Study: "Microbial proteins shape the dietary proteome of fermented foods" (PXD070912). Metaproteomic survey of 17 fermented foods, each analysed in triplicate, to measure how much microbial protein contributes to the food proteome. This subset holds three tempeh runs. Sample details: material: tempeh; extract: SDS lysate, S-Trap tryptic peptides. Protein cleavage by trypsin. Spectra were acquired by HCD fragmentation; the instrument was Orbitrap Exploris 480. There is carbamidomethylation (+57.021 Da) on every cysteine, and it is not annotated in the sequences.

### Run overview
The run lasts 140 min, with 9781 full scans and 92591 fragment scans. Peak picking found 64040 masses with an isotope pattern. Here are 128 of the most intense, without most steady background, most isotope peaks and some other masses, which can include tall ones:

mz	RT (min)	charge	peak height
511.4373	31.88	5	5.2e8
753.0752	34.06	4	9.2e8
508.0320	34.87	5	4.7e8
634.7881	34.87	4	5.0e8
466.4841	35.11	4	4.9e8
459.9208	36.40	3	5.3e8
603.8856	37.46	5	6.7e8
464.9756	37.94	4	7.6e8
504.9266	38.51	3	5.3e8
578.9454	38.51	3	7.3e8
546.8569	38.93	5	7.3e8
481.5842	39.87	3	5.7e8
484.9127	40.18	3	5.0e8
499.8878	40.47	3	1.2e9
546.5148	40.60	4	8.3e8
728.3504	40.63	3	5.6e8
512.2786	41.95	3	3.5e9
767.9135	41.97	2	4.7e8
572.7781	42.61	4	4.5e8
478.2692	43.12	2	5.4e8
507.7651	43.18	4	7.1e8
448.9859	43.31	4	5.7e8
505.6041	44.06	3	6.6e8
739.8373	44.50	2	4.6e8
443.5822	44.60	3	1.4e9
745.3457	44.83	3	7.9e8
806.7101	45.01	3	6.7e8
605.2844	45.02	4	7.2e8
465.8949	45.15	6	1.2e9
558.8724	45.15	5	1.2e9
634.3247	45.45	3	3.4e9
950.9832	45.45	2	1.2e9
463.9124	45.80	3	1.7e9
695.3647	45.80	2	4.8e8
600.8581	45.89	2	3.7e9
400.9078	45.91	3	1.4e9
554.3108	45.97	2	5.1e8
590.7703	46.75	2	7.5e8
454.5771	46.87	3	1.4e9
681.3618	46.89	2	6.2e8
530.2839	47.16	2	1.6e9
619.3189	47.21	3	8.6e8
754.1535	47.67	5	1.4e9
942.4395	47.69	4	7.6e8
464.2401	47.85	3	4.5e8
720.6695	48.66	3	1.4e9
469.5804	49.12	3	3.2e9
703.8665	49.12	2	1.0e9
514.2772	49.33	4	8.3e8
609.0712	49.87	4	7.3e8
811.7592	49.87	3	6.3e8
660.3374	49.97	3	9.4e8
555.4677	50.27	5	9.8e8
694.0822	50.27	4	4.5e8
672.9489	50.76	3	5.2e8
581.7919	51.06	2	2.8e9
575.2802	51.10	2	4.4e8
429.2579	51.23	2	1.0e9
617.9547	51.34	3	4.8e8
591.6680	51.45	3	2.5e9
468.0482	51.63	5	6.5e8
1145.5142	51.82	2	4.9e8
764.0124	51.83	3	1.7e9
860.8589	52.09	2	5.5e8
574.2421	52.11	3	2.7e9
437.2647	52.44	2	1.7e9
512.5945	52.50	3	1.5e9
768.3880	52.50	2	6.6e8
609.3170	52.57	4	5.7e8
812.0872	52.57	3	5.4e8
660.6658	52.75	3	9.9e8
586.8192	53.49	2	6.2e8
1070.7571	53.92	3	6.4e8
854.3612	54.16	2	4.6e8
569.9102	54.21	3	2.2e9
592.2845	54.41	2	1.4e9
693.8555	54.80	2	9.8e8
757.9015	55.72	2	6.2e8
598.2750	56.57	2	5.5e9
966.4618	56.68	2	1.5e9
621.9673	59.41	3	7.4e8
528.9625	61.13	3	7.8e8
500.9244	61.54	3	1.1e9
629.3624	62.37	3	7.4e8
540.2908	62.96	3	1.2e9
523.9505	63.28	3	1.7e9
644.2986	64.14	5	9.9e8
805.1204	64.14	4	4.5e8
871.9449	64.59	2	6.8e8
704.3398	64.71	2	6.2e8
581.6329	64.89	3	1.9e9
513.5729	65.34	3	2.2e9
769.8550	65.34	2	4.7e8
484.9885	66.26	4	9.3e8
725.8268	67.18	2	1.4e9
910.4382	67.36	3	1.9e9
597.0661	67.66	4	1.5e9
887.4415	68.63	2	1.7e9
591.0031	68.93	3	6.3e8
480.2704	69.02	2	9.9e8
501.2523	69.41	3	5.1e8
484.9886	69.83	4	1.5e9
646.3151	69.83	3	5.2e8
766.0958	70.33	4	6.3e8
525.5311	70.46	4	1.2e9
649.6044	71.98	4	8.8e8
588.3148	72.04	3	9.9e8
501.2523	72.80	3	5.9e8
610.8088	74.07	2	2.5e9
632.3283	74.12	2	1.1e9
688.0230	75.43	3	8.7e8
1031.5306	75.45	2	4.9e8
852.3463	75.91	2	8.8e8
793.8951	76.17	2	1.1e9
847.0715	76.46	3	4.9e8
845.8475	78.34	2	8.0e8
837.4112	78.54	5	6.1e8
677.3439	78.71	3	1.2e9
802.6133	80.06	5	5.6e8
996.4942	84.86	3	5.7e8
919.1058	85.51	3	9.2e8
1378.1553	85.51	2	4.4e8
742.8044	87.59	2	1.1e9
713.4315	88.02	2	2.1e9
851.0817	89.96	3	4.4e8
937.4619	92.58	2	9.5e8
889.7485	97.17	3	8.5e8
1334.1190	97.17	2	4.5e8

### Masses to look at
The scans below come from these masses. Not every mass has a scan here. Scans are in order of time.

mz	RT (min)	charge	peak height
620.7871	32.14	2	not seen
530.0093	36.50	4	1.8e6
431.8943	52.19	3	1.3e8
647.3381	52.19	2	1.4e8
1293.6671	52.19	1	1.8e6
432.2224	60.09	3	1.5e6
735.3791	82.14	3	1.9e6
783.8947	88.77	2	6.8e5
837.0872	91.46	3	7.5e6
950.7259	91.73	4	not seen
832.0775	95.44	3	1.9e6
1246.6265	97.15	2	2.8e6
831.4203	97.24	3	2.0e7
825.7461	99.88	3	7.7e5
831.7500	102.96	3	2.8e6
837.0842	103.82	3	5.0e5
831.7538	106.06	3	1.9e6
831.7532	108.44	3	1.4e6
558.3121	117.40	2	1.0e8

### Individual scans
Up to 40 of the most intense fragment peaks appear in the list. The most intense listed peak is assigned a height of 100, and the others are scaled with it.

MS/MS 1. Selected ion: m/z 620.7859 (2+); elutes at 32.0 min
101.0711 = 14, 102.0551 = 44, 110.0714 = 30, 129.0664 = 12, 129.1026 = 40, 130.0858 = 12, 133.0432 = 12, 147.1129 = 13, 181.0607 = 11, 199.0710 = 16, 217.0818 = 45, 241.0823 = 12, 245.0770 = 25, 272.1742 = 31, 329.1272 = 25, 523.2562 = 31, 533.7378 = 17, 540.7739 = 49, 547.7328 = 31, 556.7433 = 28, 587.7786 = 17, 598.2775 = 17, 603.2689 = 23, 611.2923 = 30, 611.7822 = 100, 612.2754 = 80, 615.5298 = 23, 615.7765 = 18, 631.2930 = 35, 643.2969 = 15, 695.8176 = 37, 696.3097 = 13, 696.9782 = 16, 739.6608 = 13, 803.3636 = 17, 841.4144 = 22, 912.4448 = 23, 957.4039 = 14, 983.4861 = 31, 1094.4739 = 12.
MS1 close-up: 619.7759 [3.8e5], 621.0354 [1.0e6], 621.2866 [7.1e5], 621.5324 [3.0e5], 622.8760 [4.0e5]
Fragment annotation:
110.0714,immonium H
129.1026,y1-H2O
130.0858,y1-NH3
133.0432,a1
147.1129,y1
329.1272,b3
540.7739,y10 2+
547.7328,b10 2+
598.2775,y5
611.7822,precursor-H2O 2+
612.2754,precursor-NH3 2+
643.2969,b6
841.4144,y7
912.4448,y8
957.4039,b9
983.4861,y9
1094.4739,b10
Leading candidate: CPAASRPGCHK, probability 99%

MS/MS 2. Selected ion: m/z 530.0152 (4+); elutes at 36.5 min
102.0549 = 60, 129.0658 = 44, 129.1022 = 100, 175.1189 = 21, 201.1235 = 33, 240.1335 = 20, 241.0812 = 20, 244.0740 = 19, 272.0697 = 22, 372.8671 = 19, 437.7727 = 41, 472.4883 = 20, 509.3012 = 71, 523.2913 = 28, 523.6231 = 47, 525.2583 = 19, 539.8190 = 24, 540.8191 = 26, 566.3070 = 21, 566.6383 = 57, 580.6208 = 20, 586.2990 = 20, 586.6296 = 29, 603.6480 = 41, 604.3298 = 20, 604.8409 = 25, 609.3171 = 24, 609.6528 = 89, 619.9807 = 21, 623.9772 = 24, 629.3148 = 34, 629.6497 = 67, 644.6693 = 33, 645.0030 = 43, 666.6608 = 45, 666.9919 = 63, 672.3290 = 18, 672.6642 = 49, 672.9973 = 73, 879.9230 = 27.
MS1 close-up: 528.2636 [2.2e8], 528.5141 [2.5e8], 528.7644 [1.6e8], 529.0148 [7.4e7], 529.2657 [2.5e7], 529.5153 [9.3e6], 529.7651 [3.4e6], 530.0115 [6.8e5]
Fragment annotation:
102.0549,a1
175.1189,y1
241.0812,b2-H2O
509.3012,y4-H2O
525.2583,precursor-H2O 4+
586.2990,y15 3+
586.6296,y15 3+ M+1
619.9807,y16 3+
Leading candidate: EETGEEKQSSLEEISKHR picked at isotope +1, probability 30%

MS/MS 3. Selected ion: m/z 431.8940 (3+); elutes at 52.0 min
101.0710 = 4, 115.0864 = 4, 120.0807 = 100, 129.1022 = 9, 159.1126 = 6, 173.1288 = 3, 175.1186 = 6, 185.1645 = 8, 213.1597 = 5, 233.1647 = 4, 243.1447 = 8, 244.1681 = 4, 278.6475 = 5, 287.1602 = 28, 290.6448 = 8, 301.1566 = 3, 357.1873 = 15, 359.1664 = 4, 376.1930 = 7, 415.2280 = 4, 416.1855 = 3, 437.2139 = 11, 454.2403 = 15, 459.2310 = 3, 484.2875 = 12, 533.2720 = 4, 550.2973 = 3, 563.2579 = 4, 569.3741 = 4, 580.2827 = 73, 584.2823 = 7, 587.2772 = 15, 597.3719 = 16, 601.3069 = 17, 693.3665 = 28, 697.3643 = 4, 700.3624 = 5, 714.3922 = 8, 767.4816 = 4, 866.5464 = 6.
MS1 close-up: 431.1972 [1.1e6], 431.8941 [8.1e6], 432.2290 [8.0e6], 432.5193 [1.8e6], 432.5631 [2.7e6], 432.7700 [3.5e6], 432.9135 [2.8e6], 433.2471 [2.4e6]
Fragment annotation:
120.0807,immonium F
175.1186,y1
243.1447,b2
290.6448,y5 2+
301.1566,b5 2+
357.1873,b3
359.1664,y3-NH3
376.1930,y3
416.1855,y4-NH3
437.2139,b4-NH3
454.2403,b4
563.2579,y5-NH3
580.2827,y5
584.2823,b5-NH3
601.3069,b5
693.3665,y6
697.3643,b6-NH3
714.3922,b6
Leading candidate: NKNPFLFGSNR, probability 99%

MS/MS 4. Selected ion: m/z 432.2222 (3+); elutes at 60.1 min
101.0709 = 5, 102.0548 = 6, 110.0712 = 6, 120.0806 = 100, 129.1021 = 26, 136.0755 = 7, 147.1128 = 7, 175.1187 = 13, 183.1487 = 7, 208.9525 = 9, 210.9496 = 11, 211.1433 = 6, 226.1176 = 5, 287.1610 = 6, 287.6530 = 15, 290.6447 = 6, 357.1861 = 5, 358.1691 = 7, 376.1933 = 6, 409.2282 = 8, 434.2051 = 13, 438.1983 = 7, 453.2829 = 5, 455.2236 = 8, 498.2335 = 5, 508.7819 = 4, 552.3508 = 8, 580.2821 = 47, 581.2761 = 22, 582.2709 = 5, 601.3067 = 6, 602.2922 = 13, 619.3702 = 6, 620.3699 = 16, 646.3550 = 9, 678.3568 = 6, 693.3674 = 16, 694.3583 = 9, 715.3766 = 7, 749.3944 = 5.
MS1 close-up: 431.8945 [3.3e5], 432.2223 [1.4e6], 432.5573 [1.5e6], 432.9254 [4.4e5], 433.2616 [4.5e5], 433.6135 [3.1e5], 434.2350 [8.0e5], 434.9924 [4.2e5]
Against scan 3, this peptide measures about 0.98 Da heavier. The peaks in common include scan 3's y1, y3, y5, y5 2+ and y6. Moved by the same mass: scan 3's b3 to 358.1691, b4 to 455.2236, b5 to 602.2922, b6 to 715.3766.
Fragment annotation:
120.0806,immonium F
175.1187,y1
226.1176,b2-NH3
290.6447,y5 2+
358.1691,b3
376.1933,y3
438.1983,b4-NH3
455.2236,b4
580.2821,y5
602.2922,b5
693.3674,y6
715.3766,b6
Leading candidate: NKN[Deamidated]PFLFGSNR, probability 70%; else N[Deamidated]KNPFLFGSNR, probability 25%
Localization is not certain.

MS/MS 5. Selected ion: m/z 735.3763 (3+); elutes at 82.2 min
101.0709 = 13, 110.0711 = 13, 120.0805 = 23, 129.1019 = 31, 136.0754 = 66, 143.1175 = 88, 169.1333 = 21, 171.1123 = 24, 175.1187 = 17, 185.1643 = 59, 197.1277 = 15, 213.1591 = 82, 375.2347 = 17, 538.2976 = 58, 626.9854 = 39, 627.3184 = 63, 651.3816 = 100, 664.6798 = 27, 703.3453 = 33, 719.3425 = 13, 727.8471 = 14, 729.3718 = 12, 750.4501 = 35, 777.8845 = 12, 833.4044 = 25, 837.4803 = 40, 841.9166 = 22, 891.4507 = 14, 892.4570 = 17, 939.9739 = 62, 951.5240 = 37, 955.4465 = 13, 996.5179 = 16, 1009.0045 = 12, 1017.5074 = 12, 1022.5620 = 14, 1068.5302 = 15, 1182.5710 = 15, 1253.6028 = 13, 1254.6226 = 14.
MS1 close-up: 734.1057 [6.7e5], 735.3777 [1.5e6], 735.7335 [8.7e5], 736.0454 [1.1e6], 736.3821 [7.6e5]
Fragment annotation:
110.0711,immonium H
136.0754,immonium Y
143.1175,a2
171.1123,b2
175.1187,y1
185.1643,internal VI-CO
213.1591,internal VI
375.2347,y3
538.2976,y4
651.3816,y5
727.8471,b13 2+
729.3718,precursor-H2O 3+
750.4501,y6
837.4803,y7
892.4570,y15 2+
951.5240,y8
955.4465,b8
1009.0045,y17-NH3 2+
1017.5074,y17 2+
1022.5620,y9
1068.5302,b9
1182.5710,b10
1253.6028,b11
Leading candidate: GIYSPHWNLNANSVIYVTR, probability 99%

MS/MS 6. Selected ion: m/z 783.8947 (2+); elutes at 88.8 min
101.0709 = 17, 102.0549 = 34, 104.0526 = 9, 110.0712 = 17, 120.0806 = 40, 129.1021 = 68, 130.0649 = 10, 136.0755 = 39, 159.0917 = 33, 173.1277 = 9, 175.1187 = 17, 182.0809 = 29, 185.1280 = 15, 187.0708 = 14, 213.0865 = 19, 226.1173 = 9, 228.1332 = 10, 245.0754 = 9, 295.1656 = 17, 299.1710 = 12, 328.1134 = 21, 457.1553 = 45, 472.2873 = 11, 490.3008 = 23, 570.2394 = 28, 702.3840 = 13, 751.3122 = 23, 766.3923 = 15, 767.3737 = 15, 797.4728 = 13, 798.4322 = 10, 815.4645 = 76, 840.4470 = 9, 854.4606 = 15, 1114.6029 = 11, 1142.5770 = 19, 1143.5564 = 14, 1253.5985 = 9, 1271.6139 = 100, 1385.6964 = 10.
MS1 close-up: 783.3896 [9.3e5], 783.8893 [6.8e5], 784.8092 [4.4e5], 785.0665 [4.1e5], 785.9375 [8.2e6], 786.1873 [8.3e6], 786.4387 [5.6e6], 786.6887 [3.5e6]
Fragment annotation:
102.0549,immonium E
120.0806,immonium F
136.0755,immonium Y
182.0809,y1
213.0865,internal PD
245.0754,internal DE
295.1656,y2
328.1134,internal PDD
457.1553,internal PDDE
472.2873,b4-H2O
490.3008,b4
570.2394,internal PDDEI
702.3840,b6
751.3122,y6
798.4322,b7-NH3
815.4645,b7
1142.5770,b10
1253.5985,b11-H2O
1271.6139,b11
Leading candidate: KFLTPDIPDDEIY picked at isotope +1, probability 99%

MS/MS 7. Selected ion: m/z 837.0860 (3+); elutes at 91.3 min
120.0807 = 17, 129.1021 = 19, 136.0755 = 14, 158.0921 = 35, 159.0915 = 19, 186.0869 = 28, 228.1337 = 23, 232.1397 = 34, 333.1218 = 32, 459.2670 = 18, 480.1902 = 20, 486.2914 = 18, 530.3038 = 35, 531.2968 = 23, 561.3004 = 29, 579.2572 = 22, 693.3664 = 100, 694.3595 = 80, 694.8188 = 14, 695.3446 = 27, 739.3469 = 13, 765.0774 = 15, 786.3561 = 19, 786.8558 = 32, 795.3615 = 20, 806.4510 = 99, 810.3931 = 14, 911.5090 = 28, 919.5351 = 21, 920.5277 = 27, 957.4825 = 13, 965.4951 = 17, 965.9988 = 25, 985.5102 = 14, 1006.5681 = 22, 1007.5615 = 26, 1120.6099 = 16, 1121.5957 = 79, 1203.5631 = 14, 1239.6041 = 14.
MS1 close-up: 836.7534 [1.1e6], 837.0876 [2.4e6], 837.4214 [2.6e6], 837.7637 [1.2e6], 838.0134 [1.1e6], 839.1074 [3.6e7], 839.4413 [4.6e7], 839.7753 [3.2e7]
Fragment annotation:
120.0807,immonium F
136.0755,immonium Y
158.0921,a2
186.0869,b2
228.1337,internal NL
232.1397,y2
333.1218,b3
459.2670,y4
480.1902,b4
530.3038,y5
579.2572,b5
693.3664,y6
694.8188,b12 2+
739.3469,internal PHYNLN
786.3561,b14-H2O 2+
786.8558,b14-H2O 2+ M+1
795.3615,b14 2+
806.4510,y7
919.5351,y8
965.4951,y17 2+
965.9988,y17 2+ M+1
1006.5681,y9
1120.6099,y10
1203.5631,b10
Leading candidate: NAM[Oxidation]FVPHYNLNANSIIYALNGR picked at isotope +1, probability 90%

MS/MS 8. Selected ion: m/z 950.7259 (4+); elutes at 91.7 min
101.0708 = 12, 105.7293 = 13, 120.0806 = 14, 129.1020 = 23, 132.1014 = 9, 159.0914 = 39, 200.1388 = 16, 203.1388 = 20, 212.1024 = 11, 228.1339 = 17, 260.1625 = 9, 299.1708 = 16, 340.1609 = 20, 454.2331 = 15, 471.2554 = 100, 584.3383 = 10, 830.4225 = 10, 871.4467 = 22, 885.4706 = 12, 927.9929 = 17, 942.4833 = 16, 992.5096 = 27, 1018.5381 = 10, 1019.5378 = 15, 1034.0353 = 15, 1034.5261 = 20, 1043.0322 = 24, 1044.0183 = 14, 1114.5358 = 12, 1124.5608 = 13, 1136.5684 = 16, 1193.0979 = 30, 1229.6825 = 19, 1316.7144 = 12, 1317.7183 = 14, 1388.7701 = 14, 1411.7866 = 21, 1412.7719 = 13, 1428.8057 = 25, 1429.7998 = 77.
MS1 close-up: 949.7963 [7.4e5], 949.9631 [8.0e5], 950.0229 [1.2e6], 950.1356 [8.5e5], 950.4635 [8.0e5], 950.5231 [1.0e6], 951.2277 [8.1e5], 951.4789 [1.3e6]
Fragment annotation:
101.0708,immonium Q
120.0806,immonium F
132.1014,y1
159.0914,immonium W
200.1388,a2
203.1388,y2
228.1339,b2
299.1708,b3
871.4467,b16 2+
927.9929,b17 2+
992.5096,b18 2+
1034.0353,b19-H2O 2+
1034.5261,b19-NH3 2+
1043.0322,b19 2+
1193.0979,b21 2+
Leading candidate: LNALKPDNRIESEGGFIETWNPNNKPFQCAGVAL, probability 90%

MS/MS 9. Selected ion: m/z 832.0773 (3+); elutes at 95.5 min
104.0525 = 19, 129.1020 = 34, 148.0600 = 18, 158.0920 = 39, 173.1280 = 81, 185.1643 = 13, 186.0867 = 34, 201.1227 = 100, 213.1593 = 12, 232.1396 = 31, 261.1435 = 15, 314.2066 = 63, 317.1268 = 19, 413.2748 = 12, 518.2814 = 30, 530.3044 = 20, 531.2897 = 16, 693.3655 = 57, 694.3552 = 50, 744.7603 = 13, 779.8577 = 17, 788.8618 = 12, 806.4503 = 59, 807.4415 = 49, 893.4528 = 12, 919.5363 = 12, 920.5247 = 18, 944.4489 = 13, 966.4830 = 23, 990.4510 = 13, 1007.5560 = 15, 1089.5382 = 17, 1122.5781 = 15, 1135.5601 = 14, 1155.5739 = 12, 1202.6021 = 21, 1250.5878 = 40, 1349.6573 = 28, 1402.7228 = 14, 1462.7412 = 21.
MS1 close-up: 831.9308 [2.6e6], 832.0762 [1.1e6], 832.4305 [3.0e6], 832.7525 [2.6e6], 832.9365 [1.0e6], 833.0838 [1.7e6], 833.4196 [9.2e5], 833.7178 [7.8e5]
Fragment annotation:
104.0525,immonium M
158.0920,a2
186.0867,b2
232.1396,y2
314.2066,internal SII
317.1268,b3
531.2897,y5
694.3552,y6
807.4415,y7
920.5247,y8
966.4830,y17 2+
1007.5560,y9
1089.5382,y19 2+
1122.5781,y10
1402.7228,y13-H2O
Leading candidate: NAMFVPHYNLNAN[Deamidated]SIIYALN[Deamidated]GR, probability 70%; else NAMFVPHYNLN[Deamidated]ANSIIYALN[Deamidated]GR, probability 5%
Localization is not certain.

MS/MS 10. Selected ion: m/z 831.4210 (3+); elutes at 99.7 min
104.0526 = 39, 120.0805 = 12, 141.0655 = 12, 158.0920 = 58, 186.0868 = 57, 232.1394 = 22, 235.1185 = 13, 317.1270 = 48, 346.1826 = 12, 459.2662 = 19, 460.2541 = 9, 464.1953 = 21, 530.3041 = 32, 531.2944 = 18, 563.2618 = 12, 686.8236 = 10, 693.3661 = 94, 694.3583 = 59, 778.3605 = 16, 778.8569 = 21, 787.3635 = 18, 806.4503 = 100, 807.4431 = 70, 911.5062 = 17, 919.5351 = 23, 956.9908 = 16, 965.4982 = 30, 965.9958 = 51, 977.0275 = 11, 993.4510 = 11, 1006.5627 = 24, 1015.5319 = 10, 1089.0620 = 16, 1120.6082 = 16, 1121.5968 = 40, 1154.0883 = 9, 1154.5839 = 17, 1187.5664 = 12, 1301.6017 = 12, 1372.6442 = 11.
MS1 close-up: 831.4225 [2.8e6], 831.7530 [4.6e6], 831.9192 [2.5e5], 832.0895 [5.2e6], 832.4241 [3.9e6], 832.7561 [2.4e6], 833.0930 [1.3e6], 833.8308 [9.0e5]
Fragment annotation:
104.0526,immonium M
120.0805,immonium F
158.0920,a2
186.0868,b2
232.1394,y2
235.1185,internal PH
317.1270,b3
346.1826,y3
459.2662,y4
464.1953,b4
530.3041,y5
563.2618,b5
686.8236,b12 2+
693.3661,y6
778.3605,b14-H2O 2+
778.8569,b14-NH3 2+
787.3635,b14 2+
806.4503,y7
919.5351,y8
956.9908,y17-NH3 2+
965.4982,y17 2+
965.9958,y17 2+ M+1
1006.5627,y9
1120.6082,y10
1154.0883,y20 2+
1154.5839,y20 2+ M+1
1187.5664,b10
1301.6017,b11
1372.6442,b12
Leading candidate: NAMFVPHYNLNANSIIYALNGR, probability 99%

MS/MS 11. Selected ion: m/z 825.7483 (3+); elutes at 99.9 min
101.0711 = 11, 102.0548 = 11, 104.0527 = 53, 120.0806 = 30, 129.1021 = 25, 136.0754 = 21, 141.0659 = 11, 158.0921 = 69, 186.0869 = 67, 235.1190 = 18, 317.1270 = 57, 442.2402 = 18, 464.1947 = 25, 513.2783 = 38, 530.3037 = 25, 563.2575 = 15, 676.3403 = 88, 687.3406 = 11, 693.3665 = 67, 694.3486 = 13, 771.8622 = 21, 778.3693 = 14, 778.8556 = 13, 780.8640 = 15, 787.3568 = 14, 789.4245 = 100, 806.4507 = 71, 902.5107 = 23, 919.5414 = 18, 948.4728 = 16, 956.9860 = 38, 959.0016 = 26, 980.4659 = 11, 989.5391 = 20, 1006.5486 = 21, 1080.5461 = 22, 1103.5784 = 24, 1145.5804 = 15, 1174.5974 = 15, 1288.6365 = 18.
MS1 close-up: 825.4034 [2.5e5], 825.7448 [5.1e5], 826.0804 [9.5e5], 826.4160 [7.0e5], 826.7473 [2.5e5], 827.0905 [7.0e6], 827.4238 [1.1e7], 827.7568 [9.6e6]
Fragment annotation:
104.0527,immonium M
120.0806,immonium F
136.0754,immonium Y
158.0921,a2
186.0869,b2
235.1190,internal PH
317.1270,b3
442.2402,y4
464.1947,b4
513.2783,y5
676.3403,y6
778.8556,b14-NH3 2+
787.3568,b14 2+
789.4245,y7
902.5107,y8
948.4728,y17-NH3 2+
956.9860,y17 2+
989.5391,y9
1103.5784,y10
1145.5804,y20 2+
Leading candidate: NAMFVPHYNLNANSIIYALN[Ammonia-loss]GR, probability 35%

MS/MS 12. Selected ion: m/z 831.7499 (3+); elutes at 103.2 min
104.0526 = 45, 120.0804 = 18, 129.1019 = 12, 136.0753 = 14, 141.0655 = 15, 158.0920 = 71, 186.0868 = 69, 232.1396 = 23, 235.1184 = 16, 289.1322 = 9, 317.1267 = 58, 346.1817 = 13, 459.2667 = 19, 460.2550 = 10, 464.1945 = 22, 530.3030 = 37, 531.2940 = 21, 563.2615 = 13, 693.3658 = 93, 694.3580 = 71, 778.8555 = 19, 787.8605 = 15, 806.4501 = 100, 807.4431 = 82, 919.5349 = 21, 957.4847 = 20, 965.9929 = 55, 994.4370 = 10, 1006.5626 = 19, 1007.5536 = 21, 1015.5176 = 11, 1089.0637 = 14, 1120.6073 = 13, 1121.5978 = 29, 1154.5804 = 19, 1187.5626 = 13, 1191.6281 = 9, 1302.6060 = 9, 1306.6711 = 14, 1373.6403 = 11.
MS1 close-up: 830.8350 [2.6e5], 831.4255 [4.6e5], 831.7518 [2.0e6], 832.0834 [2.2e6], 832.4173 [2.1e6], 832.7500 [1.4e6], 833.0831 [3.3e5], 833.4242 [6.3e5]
Compared with scan 10, this peptide measures about 0.99 Da heavier. The peaks in common include scan 10's y3, y4, y5, y6, y7, y8, y9 and y10. Moved by the same mass, divided by the ion's charge: that scan's b12 to 1373.6403, b14 2+ to 787.8605, y17 2+ to 965.9929, y20 2+ to 1154.5804.
Fragment annotation:
104.0526,immonium M
120.0804,immonium F
136.0753,immonium Y
158.0920,a2
186.0868,b2
232.1396,y2
235.1184,internal PH
289.1322,a3
317.1267,b3
346.1817,y3
459.2667,y4
464.1945,b4
530.3030,y5
563.2615,b5
693.3658,y6
778.8555,b14-H2O 2+
787.8605,b14 2+
806.4501,y7
919.5349,y8
957.4847,y17-NH3 2+
965.9929,y17 2+
1006.5626,y9
1015.5176,y18 2+
1089.0637,y19 2+
1120.6073,y10
1154.5804,y20 2+
1187.5626,b10
1306.6711,y12
1373.6403,b12
Leading candidate: NAMFVPHYNLN[Deamidated]ANSIIYALNGR, probability 95%

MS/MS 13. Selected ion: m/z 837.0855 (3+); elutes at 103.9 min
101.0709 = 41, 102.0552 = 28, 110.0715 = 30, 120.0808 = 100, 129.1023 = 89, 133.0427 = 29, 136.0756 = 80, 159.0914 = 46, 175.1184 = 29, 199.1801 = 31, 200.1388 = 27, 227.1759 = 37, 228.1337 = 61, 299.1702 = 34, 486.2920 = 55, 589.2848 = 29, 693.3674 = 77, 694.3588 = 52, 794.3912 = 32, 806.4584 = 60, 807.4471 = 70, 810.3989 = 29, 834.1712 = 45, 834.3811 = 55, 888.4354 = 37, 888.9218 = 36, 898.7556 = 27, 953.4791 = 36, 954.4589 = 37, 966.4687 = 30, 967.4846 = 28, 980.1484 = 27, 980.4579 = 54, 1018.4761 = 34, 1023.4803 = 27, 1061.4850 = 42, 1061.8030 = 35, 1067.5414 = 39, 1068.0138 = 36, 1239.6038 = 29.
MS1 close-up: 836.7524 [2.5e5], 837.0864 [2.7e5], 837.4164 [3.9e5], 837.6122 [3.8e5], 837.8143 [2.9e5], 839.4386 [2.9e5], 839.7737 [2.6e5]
Fragment annotation:
110.0715,immonium H
120.0808,immonium F
136.0756,immonium Y
175.1184,y1
299.1702,internal LNA
693.3674,y6
806.4584,y7
Leading candidate: NAM[Oxidation]FVPHYNLNANSIIYALNGR picked at isotope +1, probability 25%

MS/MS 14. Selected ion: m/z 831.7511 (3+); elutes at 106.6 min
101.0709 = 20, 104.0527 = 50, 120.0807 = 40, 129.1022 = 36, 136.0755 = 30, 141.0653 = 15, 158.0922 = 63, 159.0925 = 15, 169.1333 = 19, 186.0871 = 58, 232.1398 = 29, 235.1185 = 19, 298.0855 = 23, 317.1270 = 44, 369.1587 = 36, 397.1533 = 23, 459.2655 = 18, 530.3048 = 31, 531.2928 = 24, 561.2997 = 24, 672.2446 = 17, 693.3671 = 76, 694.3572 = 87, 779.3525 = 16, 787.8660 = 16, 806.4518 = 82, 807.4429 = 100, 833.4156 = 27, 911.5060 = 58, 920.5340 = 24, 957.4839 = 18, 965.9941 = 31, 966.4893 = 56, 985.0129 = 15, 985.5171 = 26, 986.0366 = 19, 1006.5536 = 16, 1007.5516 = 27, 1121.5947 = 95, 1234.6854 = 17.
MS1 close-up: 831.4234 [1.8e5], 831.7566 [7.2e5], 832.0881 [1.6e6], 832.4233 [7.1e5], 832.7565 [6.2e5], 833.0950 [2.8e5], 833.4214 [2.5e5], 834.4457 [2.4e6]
Fragment annotation:
104.0527,immonium M
120.0807,immonium F
136.0755,immonium Y
158.0922,a2
186.0871,b2
232.1398,y2
235.1185,internal PH
317.1270,b3
459.2655,y4
530.3048,y5
561.2997,y10 2+
693.3671,y6
806.4518,y7
957.4839,y17-NH3 2+
965.9941,y17 2+
966.4893,y17 2+ M+1
1121.5947,y10
Leading candidate: NAMFVPHYNLNAN[Deamidated]SIIYALNGR, probability 20%; else NAMFVPHYNLNANSIIYALN[Deamidated]GR, probability 10%
Localization is not certain.

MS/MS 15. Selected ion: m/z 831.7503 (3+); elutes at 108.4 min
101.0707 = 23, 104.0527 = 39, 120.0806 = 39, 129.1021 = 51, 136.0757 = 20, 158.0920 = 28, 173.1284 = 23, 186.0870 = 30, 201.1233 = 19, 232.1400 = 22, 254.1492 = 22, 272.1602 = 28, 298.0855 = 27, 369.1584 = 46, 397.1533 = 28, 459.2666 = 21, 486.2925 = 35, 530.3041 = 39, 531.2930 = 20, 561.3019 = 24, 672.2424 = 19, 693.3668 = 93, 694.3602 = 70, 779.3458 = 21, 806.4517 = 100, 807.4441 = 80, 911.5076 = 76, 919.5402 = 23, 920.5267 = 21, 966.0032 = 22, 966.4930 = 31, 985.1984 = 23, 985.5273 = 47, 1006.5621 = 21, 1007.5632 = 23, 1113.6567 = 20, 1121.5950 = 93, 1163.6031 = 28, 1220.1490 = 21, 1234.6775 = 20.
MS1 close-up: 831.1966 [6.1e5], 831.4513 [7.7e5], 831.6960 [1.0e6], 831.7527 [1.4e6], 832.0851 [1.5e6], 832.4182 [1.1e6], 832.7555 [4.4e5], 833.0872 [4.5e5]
The same precursor as scan 12, but 5 min later. A modification may sit on another residue here, which would move the fragments between the two sites. Shared peaks include scan 12's b2, y2, y4, y5, y6, y7, y8 and y9.
Fragment annotation:
104.0527,immonium M
120.0806,immonium F
136.0757,immonium Y
158.0920,a2
173.1284,internal SI-CO
186.0870,b2
201.1233,internal SI
232.1400,y2
459.2666,y4
530.3041,y5
561.3019,y10 2+
693.3668,y6
779.3458,b14-NH3 2+
806.4517,y7
919.5402,y8
1006.5621,y9
1007.5632,y9 M+1
1121.5950,y10
Leading candidate: NAMFVPHYNLNAN[Deamidated]SIIYALNGR, probability 85%

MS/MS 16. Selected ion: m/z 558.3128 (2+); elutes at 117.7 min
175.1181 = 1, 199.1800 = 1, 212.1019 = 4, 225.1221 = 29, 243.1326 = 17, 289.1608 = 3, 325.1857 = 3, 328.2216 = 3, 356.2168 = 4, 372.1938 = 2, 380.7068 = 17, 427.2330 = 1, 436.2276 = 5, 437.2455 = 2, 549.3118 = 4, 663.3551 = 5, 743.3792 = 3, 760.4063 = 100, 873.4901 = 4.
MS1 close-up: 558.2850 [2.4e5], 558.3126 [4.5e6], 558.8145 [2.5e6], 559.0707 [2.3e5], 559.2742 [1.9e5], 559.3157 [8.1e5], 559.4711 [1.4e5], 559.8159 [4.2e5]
Fragment annotation:
175.1181,y1
212.1019,internal PN
225.1221,b2-H2O
243.1326,b2
289.1608,y3
325.1857,internal IPN
328.2216,a3
356.2168,b3
372.1938,y7-NH3 2+
380.7068,y7 2+
436.2276,y4
437.2455,y8 2+
549.3118,y5
663.3551,y6
743.3792,y7-NH3
760.4063,y7
873.4901,y8
Leading candidate: [Acetyl]-SIIPNLFGGR, probability 80%; else [Acetyl]-SLIPNIFGGR, probability 15%
I/L variants: identical fragment masses.

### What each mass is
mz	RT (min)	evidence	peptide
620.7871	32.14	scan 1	CPAASRPGCHK
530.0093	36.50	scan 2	EETGEEKQSSLEEISKHR picked at isotope +1 (only a guess)
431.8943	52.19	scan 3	NKNPFLFGSNR
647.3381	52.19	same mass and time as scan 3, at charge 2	NKNPFLFGSNR
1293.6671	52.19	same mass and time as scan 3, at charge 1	NKNPFLFGSNR
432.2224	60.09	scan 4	NKN[Deamidated]PFLFGSNR (site uncertain)
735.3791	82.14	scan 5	GIYSPHWNLNANSVIYVTR
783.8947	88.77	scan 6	KFLTPDIPDDEIY picked at isotope +1
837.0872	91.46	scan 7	NAM[Oxidation]FVPHYNLNANSIIYALNGR picked at isotope +1
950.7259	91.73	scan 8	LNALKPDNRIESEGGFIETWNPNNKPFQCAGVAL
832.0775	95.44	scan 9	NAMFVPHYNLNAN[Deamidated]SIIYALN[Deamidated]GR (uncertain)
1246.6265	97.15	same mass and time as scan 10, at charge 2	NAMFVPHYNLNANSIIYALNGR
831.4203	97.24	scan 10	NAMFVPHYNLNANSIIYALNGR
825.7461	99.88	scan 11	NAMFVPHYNLNANSIIYALN[Ammonia-loss]GR (only a guess)
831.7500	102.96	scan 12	NAMFVPHYNLN[Deamidated]ANSIIYALNGR
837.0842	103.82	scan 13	NAM[Oxidation]FVPHYNLNANSIIYALNGR picked at isotope +1 (only a guess)
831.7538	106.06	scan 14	NAMFVPHYNLNAN[Deamidated]SIIYALNGR (only a guess)
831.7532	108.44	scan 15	NAMFVPHYNLNAN[Deamidated]SIIYALNGR
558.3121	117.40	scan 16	[Acetyl]-SIIPNLFGGR (I or L uncertain)